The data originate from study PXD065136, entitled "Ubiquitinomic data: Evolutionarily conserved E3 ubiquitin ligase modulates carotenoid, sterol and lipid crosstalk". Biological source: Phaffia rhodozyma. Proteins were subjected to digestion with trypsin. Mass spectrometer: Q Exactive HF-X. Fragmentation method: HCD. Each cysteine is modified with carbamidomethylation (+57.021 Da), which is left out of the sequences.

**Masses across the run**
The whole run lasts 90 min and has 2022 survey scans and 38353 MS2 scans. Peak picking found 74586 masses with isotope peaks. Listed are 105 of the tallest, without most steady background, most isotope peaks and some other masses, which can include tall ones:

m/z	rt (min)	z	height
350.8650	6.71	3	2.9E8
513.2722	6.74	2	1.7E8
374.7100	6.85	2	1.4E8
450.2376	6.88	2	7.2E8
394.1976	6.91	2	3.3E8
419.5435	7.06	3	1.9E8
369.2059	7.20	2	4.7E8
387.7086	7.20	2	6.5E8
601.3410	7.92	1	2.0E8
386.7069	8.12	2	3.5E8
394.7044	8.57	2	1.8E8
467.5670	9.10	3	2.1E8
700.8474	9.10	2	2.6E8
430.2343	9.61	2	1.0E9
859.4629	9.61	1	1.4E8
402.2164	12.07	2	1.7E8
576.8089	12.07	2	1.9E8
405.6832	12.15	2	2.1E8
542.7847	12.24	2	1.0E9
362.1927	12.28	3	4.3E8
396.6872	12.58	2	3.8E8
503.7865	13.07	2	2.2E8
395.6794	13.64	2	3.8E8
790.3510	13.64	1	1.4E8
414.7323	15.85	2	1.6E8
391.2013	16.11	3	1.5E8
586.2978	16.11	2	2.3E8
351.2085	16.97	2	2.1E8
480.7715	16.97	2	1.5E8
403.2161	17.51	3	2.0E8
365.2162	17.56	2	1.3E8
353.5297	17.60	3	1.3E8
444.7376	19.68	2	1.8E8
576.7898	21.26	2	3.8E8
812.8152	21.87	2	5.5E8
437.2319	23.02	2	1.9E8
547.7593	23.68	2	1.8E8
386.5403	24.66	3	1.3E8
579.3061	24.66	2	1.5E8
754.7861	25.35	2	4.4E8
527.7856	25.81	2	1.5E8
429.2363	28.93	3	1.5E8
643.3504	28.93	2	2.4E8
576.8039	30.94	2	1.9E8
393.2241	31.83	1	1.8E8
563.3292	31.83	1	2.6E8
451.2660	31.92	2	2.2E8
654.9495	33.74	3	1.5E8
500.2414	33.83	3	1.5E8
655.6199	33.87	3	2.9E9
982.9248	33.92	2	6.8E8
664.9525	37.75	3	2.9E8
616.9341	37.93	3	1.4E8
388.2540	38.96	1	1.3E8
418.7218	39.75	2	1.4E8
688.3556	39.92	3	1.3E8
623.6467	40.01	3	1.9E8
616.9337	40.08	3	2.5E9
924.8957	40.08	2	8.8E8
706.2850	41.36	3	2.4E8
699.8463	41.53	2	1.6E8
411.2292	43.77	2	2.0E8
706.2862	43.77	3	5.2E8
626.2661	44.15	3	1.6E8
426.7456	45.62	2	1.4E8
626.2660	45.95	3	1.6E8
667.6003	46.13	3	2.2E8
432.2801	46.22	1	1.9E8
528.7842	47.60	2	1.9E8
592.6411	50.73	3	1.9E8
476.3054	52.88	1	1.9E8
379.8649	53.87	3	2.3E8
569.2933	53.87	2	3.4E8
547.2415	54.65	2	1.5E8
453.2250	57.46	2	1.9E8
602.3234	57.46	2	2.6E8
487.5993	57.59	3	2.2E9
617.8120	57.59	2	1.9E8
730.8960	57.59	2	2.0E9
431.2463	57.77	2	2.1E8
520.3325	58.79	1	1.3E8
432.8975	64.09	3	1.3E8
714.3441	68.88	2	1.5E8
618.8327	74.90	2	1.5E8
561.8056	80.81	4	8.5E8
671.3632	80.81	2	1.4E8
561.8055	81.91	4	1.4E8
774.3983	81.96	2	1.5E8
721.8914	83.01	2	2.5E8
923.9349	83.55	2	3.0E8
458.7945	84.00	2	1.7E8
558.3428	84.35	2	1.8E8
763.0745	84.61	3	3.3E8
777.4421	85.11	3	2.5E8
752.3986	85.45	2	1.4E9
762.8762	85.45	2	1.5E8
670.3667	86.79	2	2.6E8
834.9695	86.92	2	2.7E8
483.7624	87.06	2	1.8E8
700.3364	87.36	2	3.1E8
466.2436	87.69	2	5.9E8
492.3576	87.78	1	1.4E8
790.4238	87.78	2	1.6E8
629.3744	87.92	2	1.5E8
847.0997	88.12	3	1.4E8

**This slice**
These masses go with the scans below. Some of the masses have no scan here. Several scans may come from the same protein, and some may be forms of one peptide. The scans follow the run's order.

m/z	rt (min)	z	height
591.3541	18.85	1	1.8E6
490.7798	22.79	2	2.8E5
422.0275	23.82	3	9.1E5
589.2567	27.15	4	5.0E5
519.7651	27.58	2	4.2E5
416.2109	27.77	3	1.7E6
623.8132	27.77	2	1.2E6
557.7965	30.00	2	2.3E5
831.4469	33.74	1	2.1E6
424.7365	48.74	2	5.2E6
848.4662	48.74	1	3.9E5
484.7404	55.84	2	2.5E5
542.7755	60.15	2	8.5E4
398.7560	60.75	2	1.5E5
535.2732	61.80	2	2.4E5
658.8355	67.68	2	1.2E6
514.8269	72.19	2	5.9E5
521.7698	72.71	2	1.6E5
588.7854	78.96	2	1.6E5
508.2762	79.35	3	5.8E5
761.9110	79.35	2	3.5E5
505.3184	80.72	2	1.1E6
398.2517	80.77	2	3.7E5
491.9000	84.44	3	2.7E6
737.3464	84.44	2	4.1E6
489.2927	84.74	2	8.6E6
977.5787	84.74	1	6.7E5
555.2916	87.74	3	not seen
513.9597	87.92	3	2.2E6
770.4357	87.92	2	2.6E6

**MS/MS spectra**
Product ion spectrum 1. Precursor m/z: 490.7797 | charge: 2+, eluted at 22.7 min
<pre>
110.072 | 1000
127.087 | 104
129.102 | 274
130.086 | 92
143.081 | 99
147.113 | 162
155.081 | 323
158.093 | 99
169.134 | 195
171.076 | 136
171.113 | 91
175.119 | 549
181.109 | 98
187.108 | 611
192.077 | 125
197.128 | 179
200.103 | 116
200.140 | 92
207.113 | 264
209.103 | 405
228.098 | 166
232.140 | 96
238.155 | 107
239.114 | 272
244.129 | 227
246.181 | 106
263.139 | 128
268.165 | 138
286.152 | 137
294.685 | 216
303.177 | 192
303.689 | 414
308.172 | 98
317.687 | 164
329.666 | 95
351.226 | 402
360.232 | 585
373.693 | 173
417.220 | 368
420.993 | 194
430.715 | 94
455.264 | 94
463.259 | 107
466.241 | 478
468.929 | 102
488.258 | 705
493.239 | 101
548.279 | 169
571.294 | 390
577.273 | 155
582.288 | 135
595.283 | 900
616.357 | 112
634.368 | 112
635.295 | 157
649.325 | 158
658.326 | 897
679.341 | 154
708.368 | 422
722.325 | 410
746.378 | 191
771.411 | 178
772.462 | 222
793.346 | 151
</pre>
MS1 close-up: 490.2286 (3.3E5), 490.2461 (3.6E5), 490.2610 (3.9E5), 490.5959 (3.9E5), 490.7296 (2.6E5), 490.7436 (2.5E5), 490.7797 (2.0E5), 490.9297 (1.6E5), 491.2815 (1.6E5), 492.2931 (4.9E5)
Peptide candidates: {"AHVQLGEVK": "very likely"}
Protein: DsRNA-activated protein kinase inhibitor P58, contains TPR and DnaJ domains (A0A0F7SVP3, Phaffia rhodozyma)
Peaks accounted for:
immonium H 110.072
y1-H2O 129.102
y1-NH3 130.086
y1 147.113
a2 181.109
b2 209.103
y2 246.181
b3 308.172
y8²⁺ 455.264
y7 772.462
Probable second peptide in the scan: HTKPGLLSM[Oxidation]ANAGR, 3+, precursor 490.26. Ions: y1 175.119, y2 232.140, b2 239.114, y3 303.177, y4 417.220, y5 488.258, b6 634.368, y6 635.295, y7 722.325

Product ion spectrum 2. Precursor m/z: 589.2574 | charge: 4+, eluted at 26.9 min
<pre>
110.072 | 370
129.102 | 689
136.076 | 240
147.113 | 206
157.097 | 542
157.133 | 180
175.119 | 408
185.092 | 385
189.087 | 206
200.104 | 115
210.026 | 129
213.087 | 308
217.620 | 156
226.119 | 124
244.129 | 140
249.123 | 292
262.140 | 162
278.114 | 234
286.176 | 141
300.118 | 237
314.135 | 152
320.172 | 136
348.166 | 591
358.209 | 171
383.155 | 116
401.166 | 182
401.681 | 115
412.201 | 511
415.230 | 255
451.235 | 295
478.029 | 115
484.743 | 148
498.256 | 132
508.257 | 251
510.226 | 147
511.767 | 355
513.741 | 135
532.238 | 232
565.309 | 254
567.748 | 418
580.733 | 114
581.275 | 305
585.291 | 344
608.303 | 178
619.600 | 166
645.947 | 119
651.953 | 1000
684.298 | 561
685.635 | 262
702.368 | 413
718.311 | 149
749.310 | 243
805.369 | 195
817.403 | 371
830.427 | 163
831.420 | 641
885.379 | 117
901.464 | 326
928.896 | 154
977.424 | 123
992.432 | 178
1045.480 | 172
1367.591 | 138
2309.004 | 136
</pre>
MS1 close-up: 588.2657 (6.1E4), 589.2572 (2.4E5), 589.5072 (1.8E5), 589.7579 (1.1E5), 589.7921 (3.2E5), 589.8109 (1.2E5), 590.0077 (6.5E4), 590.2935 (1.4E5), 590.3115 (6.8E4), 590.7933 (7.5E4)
Peptide candidates: {"SPDTPSCGGKPTCADTHSWHR": "very likely"}
Protein: Protein CPL1-like domain-containing protein (A0A0F7SPT3, Phaffia rhodozyma)
Peaks accounted for:
immonium H 110.072
a2 157.097
y1 175.119
b2 185.092
b3 300.118
int(PDT) 314.135
b4-H2O 383.155
b4 401.166
y6²⁺ 412.201
y3 498.256
y4 585.291
y17³⁺ 651.953
y11²⁺ 684.298
y18³⁺ 685.635
y14²⁺ 805.369
y17²⁺ 977.424
y8-NH3 992.432
y11 1367.591

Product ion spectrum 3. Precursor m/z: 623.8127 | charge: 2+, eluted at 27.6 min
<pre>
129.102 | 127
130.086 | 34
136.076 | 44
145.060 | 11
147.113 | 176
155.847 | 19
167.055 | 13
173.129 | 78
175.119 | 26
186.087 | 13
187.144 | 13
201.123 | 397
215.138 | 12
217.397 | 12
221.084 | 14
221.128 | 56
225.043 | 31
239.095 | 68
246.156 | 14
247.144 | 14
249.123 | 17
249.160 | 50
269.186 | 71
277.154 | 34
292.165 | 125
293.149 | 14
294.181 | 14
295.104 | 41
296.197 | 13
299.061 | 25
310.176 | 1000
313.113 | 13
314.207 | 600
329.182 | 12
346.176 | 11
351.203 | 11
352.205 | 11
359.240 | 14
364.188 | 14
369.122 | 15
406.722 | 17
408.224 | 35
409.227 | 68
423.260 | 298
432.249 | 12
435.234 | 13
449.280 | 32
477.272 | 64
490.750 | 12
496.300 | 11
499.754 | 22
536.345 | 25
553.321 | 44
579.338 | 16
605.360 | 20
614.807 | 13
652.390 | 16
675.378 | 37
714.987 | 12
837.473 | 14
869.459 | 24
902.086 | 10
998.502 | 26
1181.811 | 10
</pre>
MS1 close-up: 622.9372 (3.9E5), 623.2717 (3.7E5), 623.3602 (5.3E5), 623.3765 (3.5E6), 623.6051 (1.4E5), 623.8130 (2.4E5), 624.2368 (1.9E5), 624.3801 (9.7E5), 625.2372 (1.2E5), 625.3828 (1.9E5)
Peptide candidates: {"TFEGHSNSVLR": "very likely"}
Protein: WD40-repeat-containing subunit of the 18S rRNA processing complex (A0A0F7ST60, Phaffia rhodozyma)
Peaks accounted for:
y1 175.119
a2 221.128
b2 249.123
y7²⁺ 406.722
y8²⁺ 435.234
y9-H2O²⁺ 490.750
y9²⁺ 499.754
precursor-H2O²⁺ 614.807
y6 675.378
y8 869.459
y9 998.502

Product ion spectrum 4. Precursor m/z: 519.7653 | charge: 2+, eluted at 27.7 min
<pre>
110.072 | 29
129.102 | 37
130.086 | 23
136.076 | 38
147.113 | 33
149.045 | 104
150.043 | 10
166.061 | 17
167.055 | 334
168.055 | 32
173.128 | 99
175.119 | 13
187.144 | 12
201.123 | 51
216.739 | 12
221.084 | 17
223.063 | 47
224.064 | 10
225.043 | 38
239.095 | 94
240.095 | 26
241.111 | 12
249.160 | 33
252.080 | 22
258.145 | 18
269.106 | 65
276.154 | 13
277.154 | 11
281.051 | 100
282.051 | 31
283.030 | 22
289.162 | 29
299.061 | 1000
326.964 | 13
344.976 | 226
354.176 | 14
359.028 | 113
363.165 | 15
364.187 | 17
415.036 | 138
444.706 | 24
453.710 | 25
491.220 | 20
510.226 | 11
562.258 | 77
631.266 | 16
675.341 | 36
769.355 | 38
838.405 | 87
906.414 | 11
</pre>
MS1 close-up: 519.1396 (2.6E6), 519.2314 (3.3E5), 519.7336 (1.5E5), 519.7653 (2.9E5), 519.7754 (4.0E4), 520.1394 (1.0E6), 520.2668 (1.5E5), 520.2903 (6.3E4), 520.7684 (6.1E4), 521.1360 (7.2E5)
Peptide candidates: {"TVYIASDGGR": "very likely"}
Protein: DNA-directed RNA polymerase subunit beta (A0A0F7SXC6, Phaffia rhodozyma)
Peaks accounted for:
immonium Y 136.076
a2 173.128
y1 175.119
b2 201.123
y3 289.162
b3 364.187
y5 491.220
y6 562.258
y7 675.341
y8 838.405

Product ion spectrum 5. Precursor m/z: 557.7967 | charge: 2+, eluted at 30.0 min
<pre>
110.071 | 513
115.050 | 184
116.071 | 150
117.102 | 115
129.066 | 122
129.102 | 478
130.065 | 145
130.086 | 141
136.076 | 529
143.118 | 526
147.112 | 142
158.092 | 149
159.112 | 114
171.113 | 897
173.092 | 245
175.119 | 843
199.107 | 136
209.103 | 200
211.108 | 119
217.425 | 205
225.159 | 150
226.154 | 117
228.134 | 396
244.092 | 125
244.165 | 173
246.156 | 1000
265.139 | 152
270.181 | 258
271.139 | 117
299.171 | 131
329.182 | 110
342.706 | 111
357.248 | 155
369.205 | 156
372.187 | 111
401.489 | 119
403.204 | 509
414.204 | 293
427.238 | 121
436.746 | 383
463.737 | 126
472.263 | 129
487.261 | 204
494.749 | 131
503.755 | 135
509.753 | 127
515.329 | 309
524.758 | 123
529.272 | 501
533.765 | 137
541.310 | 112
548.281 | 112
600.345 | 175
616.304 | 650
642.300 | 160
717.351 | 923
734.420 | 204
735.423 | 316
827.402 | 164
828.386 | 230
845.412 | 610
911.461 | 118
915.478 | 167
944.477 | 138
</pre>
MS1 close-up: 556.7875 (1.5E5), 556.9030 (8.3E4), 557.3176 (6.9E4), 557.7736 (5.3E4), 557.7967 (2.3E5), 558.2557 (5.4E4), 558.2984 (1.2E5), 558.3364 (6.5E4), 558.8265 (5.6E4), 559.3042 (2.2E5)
Peptide candidates: {"GLVQTSPADAR": "near certain"}
Protein: mRNA cleavage and polyadenylation factor I complex, subunit RNA15 (A0A0F7SMP6, Phaffia rhodozyma)
Peaks accounted for:
a2 143.118
y1-NH3 158.092
b2 171.113
y1 175.119
int(VQ) 228.134
y2 246.156
y5²⁺ 265.139
b3 270.181
int(VQT) 329.182
y4-H2O 414.204
y9-H2O²⁺ 463.737
y5 529.272
y6 616.304
y7 717.351
y8-H2O 827.402
y8-NH3 828.386
y8 845.412
y9 944.477

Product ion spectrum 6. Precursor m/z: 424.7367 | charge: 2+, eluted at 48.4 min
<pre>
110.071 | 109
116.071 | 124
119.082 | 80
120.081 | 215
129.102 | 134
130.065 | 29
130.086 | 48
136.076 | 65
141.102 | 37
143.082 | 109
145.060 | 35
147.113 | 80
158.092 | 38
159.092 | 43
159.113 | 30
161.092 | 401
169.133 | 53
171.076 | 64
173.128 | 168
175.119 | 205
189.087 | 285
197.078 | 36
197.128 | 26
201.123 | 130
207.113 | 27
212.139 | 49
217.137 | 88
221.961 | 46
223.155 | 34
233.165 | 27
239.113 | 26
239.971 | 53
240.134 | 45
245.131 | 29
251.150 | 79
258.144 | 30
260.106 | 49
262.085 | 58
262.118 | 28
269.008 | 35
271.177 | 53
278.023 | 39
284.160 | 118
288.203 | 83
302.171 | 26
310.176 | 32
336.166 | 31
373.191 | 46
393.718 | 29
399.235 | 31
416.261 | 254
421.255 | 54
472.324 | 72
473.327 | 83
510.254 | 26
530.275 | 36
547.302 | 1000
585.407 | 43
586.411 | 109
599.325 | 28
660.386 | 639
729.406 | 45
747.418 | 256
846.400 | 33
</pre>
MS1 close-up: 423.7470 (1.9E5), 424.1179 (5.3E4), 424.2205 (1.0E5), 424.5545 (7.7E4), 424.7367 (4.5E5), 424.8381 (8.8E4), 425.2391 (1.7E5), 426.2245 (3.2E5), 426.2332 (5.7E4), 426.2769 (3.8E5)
Peptide candidates: {"TSIMQLR": "near certain"}
Protein: mRNA cleavage and polyadenylation factor I complex, subunit RNA15 (A0A0F7SMP6, Phaffia rhodozyma)
Peaks accounted for:
y1-NH3 158.092
a2 161.092
b2-H2O 171.076
int(SI-CO) 173.128
y1 175.119
b2 189.087
int(SI) 201.123
int(IM-CO) 217.137
int(IM) 245.131
int(MQ) 260.106
y2-NH3 271.177
b3-H2O 284.160
y2 288.203
b3 302.171
int(IMQ) 373.191
y3-NH3 399.235
y3 416.261
y4-NH3 530.275
y4 547.302
y5 660.386
y6-H2O 729.406
y6 747.418

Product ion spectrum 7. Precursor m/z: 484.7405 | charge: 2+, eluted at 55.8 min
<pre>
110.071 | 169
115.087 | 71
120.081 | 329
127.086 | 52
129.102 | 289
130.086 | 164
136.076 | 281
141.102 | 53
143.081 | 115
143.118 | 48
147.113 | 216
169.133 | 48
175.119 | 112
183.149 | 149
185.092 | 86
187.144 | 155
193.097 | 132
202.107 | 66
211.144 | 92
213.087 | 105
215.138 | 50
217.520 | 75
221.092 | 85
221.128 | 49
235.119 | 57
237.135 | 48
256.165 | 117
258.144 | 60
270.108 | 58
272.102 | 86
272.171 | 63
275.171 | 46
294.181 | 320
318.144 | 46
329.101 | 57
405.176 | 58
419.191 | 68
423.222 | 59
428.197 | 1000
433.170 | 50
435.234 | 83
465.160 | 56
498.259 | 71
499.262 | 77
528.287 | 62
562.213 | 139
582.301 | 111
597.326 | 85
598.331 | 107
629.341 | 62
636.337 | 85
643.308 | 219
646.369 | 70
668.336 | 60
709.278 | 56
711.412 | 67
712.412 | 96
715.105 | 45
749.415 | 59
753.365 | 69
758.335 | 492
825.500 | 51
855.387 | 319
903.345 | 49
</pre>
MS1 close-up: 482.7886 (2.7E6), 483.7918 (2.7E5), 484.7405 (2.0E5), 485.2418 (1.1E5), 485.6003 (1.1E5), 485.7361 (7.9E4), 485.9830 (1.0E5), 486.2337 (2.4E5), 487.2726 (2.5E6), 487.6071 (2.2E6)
Peptide candidates: no confident match

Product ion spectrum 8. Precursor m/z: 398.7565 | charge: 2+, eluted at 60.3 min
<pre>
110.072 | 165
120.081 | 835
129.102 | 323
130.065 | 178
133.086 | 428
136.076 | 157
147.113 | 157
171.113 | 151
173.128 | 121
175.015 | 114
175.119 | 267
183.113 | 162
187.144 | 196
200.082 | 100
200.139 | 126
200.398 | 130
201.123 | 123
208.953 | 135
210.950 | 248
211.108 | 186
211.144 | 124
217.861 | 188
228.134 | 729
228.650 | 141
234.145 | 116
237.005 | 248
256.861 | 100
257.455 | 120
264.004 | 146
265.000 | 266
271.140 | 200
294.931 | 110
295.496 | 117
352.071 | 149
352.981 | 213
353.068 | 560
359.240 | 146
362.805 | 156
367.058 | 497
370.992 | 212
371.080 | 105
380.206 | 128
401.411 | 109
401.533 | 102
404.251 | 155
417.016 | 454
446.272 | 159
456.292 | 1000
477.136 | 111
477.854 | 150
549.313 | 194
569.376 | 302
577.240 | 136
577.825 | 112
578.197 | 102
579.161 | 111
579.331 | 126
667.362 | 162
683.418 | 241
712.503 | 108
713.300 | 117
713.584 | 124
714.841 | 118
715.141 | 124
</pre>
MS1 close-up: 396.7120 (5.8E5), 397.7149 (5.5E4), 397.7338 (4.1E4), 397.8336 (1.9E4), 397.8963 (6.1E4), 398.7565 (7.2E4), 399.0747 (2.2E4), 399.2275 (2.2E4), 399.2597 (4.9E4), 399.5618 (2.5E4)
Peptide candidates: {"LNLPLAR": "very likely"}
Protein: Homoserine kinase (A0A0F7SID1, Phaffia rhodozyma)
Peaks accounted for:
y1 175.119
a2 200.139
b2-NH3 211.108
b2 228.134
y4²⁺ 228.650
y3 359.240
y4 456.292
y5 569.376
y6 683.418

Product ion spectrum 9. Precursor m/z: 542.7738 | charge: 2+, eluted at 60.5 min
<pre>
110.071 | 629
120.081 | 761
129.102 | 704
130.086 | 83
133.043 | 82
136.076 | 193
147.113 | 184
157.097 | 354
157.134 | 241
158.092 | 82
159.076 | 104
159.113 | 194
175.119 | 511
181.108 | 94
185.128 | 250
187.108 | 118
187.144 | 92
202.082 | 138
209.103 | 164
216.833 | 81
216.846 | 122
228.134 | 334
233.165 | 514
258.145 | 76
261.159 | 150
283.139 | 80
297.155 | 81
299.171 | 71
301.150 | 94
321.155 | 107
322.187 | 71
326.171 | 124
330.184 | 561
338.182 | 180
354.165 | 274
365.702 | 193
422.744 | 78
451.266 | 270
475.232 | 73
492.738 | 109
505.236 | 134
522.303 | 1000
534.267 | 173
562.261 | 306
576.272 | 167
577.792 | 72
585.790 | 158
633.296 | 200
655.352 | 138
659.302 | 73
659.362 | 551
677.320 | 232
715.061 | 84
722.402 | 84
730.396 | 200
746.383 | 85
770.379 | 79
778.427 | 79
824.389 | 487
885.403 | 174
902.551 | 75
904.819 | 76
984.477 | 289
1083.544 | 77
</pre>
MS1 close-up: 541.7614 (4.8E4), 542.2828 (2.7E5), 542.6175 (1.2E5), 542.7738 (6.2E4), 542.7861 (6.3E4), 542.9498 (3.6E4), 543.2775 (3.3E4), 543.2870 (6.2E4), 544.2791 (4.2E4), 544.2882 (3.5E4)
Peptide candidates: {"FLFTASQDR": "very likely"}
Protein: WD40-repeat-containing subunit of the 18S rRNA processing complex (A0A0F7ST60, Phaffia rhodozyma)
Peaks accounted for:
immonium F 120.081
y1-NH3 158.092
y1 175.119
a2 233.165
b2 261.159
y4 505.236
y5 576.272
y6 677.320
y7 824.389

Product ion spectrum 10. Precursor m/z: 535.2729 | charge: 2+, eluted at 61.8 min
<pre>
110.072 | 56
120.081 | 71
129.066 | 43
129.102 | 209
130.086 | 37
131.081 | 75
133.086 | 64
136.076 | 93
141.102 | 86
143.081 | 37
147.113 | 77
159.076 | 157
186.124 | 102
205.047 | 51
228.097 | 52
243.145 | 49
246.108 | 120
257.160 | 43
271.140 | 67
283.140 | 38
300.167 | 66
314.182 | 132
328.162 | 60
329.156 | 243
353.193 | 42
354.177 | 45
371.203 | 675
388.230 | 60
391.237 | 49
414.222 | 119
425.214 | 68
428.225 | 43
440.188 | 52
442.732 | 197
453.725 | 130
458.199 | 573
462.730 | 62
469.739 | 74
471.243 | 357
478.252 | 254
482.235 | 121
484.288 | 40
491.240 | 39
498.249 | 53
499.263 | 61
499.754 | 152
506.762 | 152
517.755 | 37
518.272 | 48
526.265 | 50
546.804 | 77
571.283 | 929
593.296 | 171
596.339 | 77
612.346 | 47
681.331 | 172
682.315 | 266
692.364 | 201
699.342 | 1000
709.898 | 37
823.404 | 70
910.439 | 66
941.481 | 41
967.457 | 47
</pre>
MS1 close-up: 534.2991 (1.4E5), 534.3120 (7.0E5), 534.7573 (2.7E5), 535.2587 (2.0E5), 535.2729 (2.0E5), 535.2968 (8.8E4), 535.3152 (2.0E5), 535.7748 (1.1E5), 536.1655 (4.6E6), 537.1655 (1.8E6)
Peptide candidates: no peptide assigned
Some peaks fit a peptide that may have been co-isolated: TGSMVSDMLK, 2+, precursor 534.76. Ions: y1 147.113, b2 159.076, b3 246.108, y3 391.237, y5 593.296, y6 692.364, y7 823.404, y8 910.439, y9 967.457

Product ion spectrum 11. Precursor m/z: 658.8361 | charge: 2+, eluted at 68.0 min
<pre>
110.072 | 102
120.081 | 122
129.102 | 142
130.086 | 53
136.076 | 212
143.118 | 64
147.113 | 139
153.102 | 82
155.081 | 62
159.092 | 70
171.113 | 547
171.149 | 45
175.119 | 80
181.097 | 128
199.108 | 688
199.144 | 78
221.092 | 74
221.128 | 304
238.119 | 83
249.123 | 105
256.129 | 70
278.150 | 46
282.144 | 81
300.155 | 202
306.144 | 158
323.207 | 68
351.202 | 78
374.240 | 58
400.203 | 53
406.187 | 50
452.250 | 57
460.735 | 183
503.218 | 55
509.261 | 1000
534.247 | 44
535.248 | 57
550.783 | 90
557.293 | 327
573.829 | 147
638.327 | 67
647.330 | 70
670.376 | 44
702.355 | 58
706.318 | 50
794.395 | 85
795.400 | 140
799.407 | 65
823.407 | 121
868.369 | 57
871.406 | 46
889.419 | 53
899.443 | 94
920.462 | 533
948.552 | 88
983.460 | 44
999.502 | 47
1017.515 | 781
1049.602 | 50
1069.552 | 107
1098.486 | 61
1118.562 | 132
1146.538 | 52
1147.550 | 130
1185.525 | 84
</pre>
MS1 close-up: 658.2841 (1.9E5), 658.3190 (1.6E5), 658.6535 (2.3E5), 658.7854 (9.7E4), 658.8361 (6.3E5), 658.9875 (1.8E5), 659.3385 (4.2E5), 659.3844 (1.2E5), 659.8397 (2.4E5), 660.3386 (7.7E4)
Peptide candidates: {"TPTPPGQWTGFK": "near certain"}
Protein: NADH ubiquinone reductase NDUFA5 subunit (NDUFA5, A0A0F7SFB8, Phaffia rhodozyma)
Peaks accounted for:
immonium F 120.081
y1-H2O 129.102
y1-NH3 130.086
y1 147.113
int(PG) 155.081
immonium W 159.092
a2 171.113
b2-H2O 181.097
b2 199.108
b3-H2O 282.144
b3 300.155
int(TGF) 306.144
y3 351.202
y4 452.250
y8²⁺ 460.735
y9²⁺ 509.261
y10-H2O²⁺ 550.783
y5 638.327
y7 823.407
y8 920.462
y9-H2O 999.502
y9 1017.515
y10 1118.562
Probable second peptide in the scan: MSDGMFLQACR, 2+, precursor 658.28. Ions: y1 175.119, y3 406.187, y4 534.247, y5 647.330, y6 794.395

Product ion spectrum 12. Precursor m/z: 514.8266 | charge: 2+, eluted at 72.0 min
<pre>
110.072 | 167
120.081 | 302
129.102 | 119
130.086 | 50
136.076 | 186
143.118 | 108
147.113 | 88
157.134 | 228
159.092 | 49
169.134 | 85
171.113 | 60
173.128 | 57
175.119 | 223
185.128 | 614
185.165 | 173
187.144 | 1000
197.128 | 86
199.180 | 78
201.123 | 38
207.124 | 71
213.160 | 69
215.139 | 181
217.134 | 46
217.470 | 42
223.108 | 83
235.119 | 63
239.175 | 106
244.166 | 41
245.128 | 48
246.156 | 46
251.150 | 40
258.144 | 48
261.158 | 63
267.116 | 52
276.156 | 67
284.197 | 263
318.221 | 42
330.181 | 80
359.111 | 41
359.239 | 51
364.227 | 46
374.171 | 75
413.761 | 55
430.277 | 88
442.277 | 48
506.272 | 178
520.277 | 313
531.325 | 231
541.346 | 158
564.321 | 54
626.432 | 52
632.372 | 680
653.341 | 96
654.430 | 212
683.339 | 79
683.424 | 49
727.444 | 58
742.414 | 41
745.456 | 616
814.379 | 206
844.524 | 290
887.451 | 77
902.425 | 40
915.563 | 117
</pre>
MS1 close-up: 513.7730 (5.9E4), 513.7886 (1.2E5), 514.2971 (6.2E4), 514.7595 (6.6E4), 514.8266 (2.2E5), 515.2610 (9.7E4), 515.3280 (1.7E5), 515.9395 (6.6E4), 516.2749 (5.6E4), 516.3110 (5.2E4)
Peptide candidates: {"LAVLTTALAR": "near certain"}
Protein: Homoserine kinase (A0A0F7SID1, Phaffia rhodozyma)
Peaks accounted for:
a2 157.134
y1 175.119
b2 185.128
y2 246.156
b3 284.197
y3 359.239
y7-H2O²⁺ 364.227
y8-H2O²⁺ 413.761
y4 430.277
y5 531.325
y6 632.372
y7-H2O 727.444
y7 745.456
y8 844.524
y9 915.563

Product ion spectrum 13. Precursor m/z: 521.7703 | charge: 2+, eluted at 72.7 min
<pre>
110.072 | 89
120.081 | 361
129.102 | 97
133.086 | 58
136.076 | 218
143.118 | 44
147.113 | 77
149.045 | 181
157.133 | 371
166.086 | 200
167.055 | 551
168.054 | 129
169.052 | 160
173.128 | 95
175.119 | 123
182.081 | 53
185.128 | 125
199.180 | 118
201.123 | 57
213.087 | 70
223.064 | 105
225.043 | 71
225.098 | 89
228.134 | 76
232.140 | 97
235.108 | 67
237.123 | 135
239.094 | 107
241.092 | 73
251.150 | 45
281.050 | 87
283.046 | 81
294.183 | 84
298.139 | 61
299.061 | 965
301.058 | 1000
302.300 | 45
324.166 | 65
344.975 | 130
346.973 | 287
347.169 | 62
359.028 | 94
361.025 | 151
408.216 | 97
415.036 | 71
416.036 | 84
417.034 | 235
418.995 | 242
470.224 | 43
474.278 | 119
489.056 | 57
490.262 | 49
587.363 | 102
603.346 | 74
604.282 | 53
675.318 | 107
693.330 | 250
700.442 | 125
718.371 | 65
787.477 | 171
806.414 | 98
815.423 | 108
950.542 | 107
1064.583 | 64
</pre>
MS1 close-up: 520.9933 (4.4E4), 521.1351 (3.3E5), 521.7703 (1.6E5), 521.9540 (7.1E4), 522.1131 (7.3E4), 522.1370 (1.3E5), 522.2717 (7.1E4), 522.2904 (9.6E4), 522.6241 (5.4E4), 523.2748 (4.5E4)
Peptide candidates: {"SHGGPVSALAF": "likely"}
Protein: WD40-repeat-containing subunit of the 18S rRNA processing complex (A0A0F7ST60, Phaffia rhodozyma), if the peptide is right
Peaks accounted for:
immonium H 110.072
immonium F 120.081
y1 166.086
b2 225.098
y2 237.123
b8²⁺ 347.169
y5-H2O 490.262
b7-H2O 604.282
b8-H2O 675.318
b8 693.330
b9 806.414

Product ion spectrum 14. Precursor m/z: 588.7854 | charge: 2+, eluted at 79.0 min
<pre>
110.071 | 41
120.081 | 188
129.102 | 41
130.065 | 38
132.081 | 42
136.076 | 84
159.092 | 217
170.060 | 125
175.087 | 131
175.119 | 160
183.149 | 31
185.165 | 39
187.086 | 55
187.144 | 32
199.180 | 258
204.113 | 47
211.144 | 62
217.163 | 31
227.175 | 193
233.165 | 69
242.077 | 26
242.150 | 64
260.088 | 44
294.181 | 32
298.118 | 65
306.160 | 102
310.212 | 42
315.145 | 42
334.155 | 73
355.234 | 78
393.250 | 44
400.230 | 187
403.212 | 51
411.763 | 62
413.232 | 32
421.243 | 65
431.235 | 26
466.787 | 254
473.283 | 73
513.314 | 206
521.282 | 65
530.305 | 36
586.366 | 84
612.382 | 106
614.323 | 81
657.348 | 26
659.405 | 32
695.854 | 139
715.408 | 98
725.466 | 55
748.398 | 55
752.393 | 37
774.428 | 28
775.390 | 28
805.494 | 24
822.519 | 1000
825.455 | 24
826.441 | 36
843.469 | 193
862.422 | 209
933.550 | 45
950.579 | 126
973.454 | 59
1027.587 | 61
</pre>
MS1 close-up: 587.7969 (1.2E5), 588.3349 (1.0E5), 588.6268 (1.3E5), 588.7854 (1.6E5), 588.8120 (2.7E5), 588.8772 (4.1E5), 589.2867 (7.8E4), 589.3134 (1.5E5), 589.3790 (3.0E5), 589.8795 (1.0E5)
Peptide candidates: {"WQSSVWPMR": "near certain"}
Protein: Predicted phosphatase (A0A0F7SII6, Phaffia rhodozyma)
Peaks accounted for:
immonium W 159.092
y1 175.119
b2-NH3 298.118
y2 306.160
b2 315.145
y3 403.212
y6 775.390
y7 862.422
y8-NH3 973.454
Probable second peptide in the scan: ILQPLVLGPAR, 2+, precursor 588.88. Ions: b2 227.175, b3 355.234, y4 400.230, y5 513.314, y6 612.382, y7 725.466, y8 822.519, y9 950.579

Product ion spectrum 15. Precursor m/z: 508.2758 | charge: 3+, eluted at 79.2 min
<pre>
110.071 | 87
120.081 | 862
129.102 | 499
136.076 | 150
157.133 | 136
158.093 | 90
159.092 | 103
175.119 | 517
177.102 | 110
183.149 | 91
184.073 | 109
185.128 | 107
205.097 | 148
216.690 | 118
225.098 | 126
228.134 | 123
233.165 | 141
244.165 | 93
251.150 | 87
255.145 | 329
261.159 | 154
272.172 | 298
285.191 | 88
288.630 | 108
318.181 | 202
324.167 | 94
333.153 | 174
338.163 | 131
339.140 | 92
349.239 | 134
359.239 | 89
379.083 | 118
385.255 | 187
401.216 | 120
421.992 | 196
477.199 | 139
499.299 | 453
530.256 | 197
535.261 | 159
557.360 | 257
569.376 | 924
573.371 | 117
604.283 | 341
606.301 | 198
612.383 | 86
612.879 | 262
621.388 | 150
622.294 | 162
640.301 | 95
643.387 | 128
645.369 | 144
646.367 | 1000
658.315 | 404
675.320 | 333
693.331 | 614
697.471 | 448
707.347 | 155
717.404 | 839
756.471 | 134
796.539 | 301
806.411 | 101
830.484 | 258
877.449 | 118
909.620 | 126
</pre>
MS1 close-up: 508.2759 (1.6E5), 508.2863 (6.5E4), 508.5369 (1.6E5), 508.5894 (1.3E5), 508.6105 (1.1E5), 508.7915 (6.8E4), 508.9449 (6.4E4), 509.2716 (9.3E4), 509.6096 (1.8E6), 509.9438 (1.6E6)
Peptide candidates: {"SHGGPVSALAFNIPR": "near certain"}
Protein: WD40-repeat-containing subunit of the 18S rRNA processing complex (A0A0F7ST60, Phaffia rhodozyma)
Peaks accounted for:
immonium H 110.071
immonium F 120.081
int(AL-CO) 157.133
y1-NH3 158.093
y1 175.119
int(AL) 185.128
b2 225.098
int(NI) 228.134
y2-NH3 255.145
y2 272.172
int(AFN) 333.153
b8-H2O²⁺ 338.163
b4 339.140
y3 385.255
y4 499.299
b6 535.261
b7-H2O 604.283
b7 622.294
y5 646.367
b8-H2O 675.320
b8 693.331
y6 717.404
b9 806.411
y7 830.484
b10 877.449

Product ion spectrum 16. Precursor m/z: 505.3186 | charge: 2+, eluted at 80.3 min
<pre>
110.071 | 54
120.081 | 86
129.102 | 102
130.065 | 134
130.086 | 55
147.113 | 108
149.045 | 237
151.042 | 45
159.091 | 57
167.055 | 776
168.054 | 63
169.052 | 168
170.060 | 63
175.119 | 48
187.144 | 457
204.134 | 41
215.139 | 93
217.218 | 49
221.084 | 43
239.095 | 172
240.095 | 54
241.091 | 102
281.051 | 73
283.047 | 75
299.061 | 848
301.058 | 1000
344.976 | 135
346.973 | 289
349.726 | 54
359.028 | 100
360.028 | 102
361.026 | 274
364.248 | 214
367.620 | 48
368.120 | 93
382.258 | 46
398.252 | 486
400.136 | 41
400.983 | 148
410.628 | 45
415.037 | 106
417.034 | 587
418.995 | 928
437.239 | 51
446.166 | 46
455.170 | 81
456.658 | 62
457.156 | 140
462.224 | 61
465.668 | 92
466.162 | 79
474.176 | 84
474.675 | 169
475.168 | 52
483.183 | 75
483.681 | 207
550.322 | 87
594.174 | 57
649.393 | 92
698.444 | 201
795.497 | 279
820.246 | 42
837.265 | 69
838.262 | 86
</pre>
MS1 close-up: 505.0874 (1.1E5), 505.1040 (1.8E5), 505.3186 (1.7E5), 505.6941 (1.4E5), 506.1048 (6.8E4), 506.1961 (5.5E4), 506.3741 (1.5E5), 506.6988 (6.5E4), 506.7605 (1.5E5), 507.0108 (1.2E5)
Peptide candidates: {"TLPPLELVK": "very likely"}
Protein: WD40-repeat-containing subunit of the 18S rRNA processing complex (A0A0F7ST60, Phaffia rhodozyma)
Peaks accounted for:
y1-H2O 129.102
y1-NH3 130.086
y1 147.113
a2 187.144
b2 215.139
y6²⁺ 349.726
y7²⁺ 398.252
y6 698.444
y7 795.497

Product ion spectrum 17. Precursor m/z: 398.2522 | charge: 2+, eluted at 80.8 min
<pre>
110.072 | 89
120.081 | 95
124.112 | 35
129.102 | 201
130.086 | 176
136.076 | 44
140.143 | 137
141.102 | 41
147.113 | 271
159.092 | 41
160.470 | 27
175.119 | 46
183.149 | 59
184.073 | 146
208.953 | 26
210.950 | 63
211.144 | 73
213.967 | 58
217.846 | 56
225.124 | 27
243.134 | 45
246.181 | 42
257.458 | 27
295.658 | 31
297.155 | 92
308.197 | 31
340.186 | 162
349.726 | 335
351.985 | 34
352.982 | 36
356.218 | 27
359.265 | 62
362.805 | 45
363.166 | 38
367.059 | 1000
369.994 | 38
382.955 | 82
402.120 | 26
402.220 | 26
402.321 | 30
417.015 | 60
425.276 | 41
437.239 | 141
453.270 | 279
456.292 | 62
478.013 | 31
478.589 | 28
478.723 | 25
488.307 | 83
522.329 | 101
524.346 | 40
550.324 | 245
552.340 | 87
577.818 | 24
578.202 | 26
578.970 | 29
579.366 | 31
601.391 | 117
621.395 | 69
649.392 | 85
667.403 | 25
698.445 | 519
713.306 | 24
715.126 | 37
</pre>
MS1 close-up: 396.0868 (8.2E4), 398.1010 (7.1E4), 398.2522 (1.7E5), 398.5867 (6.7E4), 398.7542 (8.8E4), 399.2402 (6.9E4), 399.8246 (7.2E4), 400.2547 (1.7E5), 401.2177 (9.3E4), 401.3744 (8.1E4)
Compared with scan 16, the neutral mass is about 214.13 Da lighter. The peaks in common include that scan's y1, y6 and y6²⁺.
Peptide candidates: {"PPLELVK": "near certain"}
Protein: WD40-repeat-containing subunit of the 18S rRNA processing complex (A0A0F7ST60, Phaffia rhodozyma)
Peaks accounted for:
y1-H2O 129.102
y1-NH3 130.086
y1 147.113
y2 246.181
b3 308.197
int(PLE) 340.186
y6²⁺ 349.726
int(LEL) 356.218
y3 359.265
b4 437.239
int(PLEL) 453.270
y4 488.307
a5 522.329
b5 550.324
int(PLELV) 552.340
y5 601.391
a6 621.395
b6 649.392
y6 698.445

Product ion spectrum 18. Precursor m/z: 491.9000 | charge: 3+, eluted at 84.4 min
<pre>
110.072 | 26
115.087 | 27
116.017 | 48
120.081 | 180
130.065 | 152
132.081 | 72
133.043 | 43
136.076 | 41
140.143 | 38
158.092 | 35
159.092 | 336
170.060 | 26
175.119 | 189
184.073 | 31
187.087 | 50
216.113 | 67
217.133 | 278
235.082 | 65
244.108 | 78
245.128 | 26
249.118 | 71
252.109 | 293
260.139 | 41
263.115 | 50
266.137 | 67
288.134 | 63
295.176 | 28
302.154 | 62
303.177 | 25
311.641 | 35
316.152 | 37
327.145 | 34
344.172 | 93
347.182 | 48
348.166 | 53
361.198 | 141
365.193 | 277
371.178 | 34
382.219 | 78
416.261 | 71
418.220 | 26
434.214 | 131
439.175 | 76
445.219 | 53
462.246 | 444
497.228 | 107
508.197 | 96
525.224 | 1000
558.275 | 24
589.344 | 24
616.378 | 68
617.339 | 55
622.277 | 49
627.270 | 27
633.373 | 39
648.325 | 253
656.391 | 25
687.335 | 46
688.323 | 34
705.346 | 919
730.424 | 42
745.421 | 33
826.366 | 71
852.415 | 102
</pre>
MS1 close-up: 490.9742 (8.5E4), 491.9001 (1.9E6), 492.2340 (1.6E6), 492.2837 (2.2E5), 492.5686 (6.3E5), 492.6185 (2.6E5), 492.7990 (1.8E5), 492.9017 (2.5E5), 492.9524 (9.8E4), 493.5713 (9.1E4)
Peptide candidates: {"NHLCPFGWTWR": "near certain"}
Protein: Protein CPL1-like domain-containing protein (A0A0F7SPT3, Phaffia rhodozyma)
Peaks accounted for:
immonium H 110.072
immonium F 120.081
immonium C(cam) 133.043
y1-NH3 158.092
immonium W 159.092
y1 175.119
int(GW-CO) 216.113
int(PF-CO) 217.133
b2-NH3 235.082
int(GW) 244.108
int(PF) 245.128
b2 252.109
int(WT-CO) 260.139
b4²⁺ 263.115
int(WT) 288.134
b5²⁺ 311.641
y4-NH3²⁺ 316.152
y2-NH3 344.172
b3-H2O 347.182
b3-NH3 348.166
y2 361.198
b3 365.193
int(LCP) 371.178
y3-NH3 445.219
y3 462.246
a4 497.228
b4-NH3 508.197
b4 525.224
b5 622.277
y4 648.325
y5-H2O 687.335
y5-NH3 688.323
y5 705.346
b7 826.366
y6 852.415

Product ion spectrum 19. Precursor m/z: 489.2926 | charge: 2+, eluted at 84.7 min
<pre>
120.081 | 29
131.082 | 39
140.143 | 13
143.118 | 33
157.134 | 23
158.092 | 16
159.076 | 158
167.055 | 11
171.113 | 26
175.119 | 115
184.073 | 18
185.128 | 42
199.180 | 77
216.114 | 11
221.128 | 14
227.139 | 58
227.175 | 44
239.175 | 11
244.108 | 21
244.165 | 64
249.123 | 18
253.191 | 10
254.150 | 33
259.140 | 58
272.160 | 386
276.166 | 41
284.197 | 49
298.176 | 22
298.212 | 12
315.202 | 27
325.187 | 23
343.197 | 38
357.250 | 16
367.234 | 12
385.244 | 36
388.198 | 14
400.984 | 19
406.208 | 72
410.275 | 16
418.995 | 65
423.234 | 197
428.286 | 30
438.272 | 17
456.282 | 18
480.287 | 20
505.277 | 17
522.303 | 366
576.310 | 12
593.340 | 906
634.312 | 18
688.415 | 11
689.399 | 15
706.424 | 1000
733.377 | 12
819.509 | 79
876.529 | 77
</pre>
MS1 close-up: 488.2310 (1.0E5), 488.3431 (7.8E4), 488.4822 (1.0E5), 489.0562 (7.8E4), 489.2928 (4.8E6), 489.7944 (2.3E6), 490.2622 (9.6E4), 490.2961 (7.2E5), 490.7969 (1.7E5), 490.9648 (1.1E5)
Peptide candidates: {"TGILAVFTR": "near certain"}
Protein: WD40-repeat-containing subunit of the 18S rRNA processing complex (A0A0F7ST60, Phaffia rhodozyma)
Peaks accounted for:
immonium F 120.081
a2 131.082
int(GI-CO) 143.118
int(LA-CO) 157.134
y1-NH3 158.092
b2 159.076
int(GI) 171.113
y1 175.119
int(LA) 185.128
int(IL-CO) 199.180
int(FT-CO) 221.128
int(IL) 227.175
a3 244.165
int(FT) 249.123
b3-H2O 254.150
y2-NH3 259.140
b3 272.160
y2 276.166
int(GIL) 284.197
int(ILA) 298.212
a4 357.250
b4-H2O 367.234
b4 385.244
y3-NH3 406.208
y3 423.234
a5 428.286
b5-H2O 438.272
b5 456.282
precursor-H2O²⁺ 480.287
y4-NH3 505.277
y4 522.303
y5-NH3 576.310
y5 593.340
y6-H2O 688.415
y6-NH3 689.399
y6 706.424
y7 819.509
y8 876.529

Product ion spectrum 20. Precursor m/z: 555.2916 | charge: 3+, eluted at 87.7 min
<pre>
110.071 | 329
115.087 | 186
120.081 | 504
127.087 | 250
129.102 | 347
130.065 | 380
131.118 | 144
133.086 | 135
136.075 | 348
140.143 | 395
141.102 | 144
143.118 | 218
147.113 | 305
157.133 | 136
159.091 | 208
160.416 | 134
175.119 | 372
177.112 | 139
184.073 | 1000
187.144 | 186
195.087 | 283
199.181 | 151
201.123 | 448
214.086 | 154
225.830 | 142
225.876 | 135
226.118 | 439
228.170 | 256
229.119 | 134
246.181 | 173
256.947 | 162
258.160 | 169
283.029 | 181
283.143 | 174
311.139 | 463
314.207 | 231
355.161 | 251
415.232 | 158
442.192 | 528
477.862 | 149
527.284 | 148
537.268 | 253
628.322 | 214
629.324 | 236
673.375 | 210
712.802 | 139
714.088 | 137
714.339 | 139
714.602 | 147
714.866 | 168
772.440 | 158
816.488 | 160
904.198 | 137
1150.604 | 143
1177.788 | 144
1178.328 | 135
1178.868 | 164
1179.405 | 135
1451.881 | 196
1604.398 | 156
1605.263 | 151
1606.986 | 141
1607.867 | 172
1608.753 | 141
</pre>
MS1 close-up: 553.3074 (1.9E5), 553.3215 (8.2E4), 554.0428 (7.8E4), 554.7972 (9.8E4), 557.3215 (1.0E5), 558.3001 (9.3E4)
Peptide candidates: {"VWDLTGGYVTHLFR": "toss-up"}
Protein: WD40-repeat-containing subunit of the 18S rRNA processing complex (A0A0F7ST60, Phaffia rhodozyma), if the peptide is right
Peaks accounted for:
immonium H 110.071
immonium F 120.081
immonium Y 136.075
immonium W 159.091
y1 175.119
a2 258.160
y5 673.375
y6 772.440
y10 1150.604

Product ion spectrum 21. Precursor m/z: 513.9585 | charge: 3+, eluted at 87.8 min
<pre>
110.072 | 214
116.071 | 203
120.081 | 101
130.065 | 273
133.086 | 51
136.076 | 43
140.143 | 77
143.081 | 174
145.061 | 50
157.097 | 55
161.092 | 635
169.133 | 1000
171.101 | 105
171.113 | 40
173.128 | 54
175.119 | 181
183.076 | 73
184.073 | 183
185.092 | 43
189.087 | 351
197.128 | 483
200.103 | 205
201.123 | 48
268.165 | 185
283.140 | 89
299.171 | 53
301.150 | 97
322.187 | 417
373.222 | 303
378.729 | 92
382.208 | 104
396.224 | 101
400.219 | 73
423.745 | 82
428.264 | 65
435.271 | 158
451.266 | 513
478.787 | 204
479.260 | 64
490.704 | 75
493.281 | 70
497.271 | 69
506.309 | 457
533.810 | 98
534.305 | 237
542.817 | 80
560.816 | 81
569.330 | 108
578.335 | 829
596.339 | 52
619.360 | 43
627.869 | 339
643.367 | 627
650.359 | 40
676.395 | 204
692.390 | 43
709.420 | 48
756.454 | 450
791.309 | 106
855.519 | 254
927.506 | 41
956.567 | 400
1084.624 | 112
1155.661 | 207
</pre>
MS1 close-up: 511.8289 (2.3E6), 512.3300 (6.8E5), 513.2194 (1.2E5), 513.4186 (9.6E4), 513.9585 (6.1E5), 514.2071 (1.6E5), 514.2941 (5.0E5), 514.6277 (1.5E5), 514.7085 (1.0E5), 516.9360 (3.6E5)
Peptide candidates: {"TSPVAQTVLHAIFR": "near certain"}
Protein: WD40-repeat-containing subunit of the 18S rRNA processing complex (A0A0F7ST60, Phaffia rhodozyma)
Peaks accounted for:
immonium H 110.072
immonium F 120.081
int(SP-CO) 157.097
a2 161.092
int(PV-CO) 169.133
int(VA) 171.113
int(TV-CO) 173.128
y1 175.119
int(SP) 185.092
b2 189.087
int(PV) 197.128
int(AQ) 200.103
int(TV) 201.123
int(PVA) 268.165
int(AQT-H2O) 283.140
int(VAQ) 299.171
int(AQT) 301.150
y2 322.187
y6²⁺ 378.729
int(PVAQ) 396.224
int(VAQT) 400.219
y7²⁺ 428.264
y3 435.271
y12³⁺ 451.266
y8²⁺ 478.787
int(PVAQT) 497.271
y4 506.309
y9-H2O²⁺ 533.810
y9-NH3²⁺ 534.305
y9²⁺ 542.817
y10-H2O²⁺ 569.330
y10²⁺ 578.335
int(PVAQTV) 596.339
y11-NH3²⁺ 619.360
y11²⁺ 627.869
y5 643.367
y12²⁺ 676.395
y6 756.454
y7 855.519
y8 956.567
y9 1084.624
y10 1155.661

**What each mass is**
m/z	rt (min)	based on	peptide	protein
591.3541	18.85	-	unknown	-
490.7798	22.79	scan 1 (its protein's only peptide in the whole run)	AHVQLGEVK	DsRNA-activated protein kinase inhibitor P58, contains TPR and DnaJ domains (A0A0F7SVP3) (rests on one peptide)
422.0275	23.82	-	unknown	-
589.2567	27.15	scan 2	SPDTPSCGGKPTCADTHSWHR	Protein CPL1-like domain-containing protein (A0A0F7SPT3)
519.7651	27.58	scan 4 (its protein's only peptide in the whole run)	TVYIASDGGR	DNA-directed RNA polymerase subunit beta (A0A0F7SXC6) (rests on one peptide)
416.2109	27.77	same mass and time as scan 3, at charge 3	TFEGHSNSVLR	WD40-repeat-containing subunit of the 18S rRNA processing complex (A0A0F7ST60)
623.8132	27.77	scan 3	TFEGHSNSVLR	WD40-repeat-containing subunit of the 18S rRNA processing complex (A0A0F7ST60)
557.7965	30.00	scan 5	GLVQTSPADAR	mRNA cleavage and polyadenylation factor I complex, subunit RNA15 (A0A0F7SMP6)
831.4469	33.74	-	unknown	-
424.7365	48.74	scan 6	TSIMQLR	mRNA cleavage and polyadenylation factor I complex, subunit RNA15 (A0A0F7SMP6)
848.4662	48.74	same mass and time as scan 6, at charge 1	TSIMQLR	mRNA cleavage and polyadenylation factor I complex, subunit RNA15 (A0A0F7SMP6)
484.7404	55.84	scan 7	unknown	-
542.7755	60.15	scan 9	FLFTASQDR	WD40-repeat-containing subunit of the 18S rRNA processing complex (A0A0F7ST60)
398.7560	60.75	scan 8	LNLPLAR	Homoserine kinase (A0A0F7SID1)
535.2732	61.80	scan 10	unknown	-
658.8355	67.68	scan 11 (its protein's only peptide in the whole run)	TPTPPGQWTGFK	NDUFA5 (rests on one peptide)
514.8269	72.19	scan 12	LAVLTTALAR	Homoserine kinase (A0A0F7SID1)
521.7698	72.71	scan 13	SHGGPVSALAF (uncertain)	WD40-repeat-containing subunit of the 18S rRNA processing complex (A0A0F7ST60), if the peptide is right
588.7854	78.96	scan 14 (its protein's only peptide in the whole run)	WQSSVWPMR	Predicted phosphatase (A0A0F7SII6) (rests on one peptide)
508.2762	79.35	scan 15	SHGGPVSALAFNIPR	WD40-repeat-containing subunit of the 18S rRNA processing complex (A0A0F7ST60)
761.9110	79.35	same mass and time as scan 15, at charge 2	SHGGPVSALAFNIPR	WD40-repeat-containing subunit of the 18S rRNA processing complex (A0A0F7ST60)
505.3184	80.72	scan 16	TLPPLELVK	WD40-repeat-containing subunit of the 18S rRNA processing complex (A0A0F7ST60)
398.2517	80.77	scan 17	PPLELVK	WD40-repeat-containing subunit of the 18S rRNA processing complex (A0A0F7ST60)
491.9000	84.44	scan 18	NHLCPFGWTWR	Protein CPL1-like domain-containing protein (A0A0F7SPT3)
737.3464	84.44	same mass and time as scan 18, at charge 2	NHLCPFGWTWR	Protein CPL1-like domain-containing protein (A0A0F7SPT3)
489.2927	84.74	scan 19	TGILAVFTR	WD40-repeat-containing subunit of the 18S rRNA processing complex (A0A0F7ST60)
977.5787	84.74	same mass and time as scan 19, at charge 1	TGILAVFTR	WD40-repeat-containing subunit of the 18S rRNA processing complex (A0A0F7ST60)
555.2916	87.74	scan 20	VWDLTGGYVTHLFR (only a guess)	WD40-repeat-containing subunit of the 18S rRNA processing complex (A0A0F7ST60), if the peptide is right
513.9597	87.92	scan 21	TSPVAQTVLHAIFR	WD40-repeat-containing subunit of the 18S rRNA processing complex (A0A0F7ST60)
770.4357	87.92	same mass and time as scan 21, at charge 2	TSPVAQTVLHAIFR	WD40-repeat-containing subunit of the 18S rRNA processing complex (A0A0F7ST60)

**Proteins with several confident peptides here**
- Scans 2 and 18: 2 peptides of Protein CPL1-like domain-containing protein (A0A0F7SPT3, Phaffia rhodozyma). These scans cover residues 100-110 and 122-142 of its 246 residues.
- Scans 3, 9, 15, 16, 17, 19 and 21: 7 peptides of WD40-repeat-containing subunit of the 18S rRNA processing complex (A0A0F7ST60, Phaffia rhodozyma). These scans cover residues 76-84, 162-176, 524-532, 666-676, 841-849 and 863-876 of its 1013 residues. Scans 13 and 20 may belong here too.
- Scans 5 and 6: 2 peptides of mRNA cleavage and polyadenylation factor I complex, subunit RNA15 (A0A0F7SMP6, Phaffia rhodozyma). These scans cover residues 146-156 and 331-337 of its 343 residues.
- Scans 8 and 12: 2 peptides of Homoserine kinase (A0A0F7SID1, Phaffia rhodozyma). These scans cover residues 126-132 and 249-258 of its 362 residues.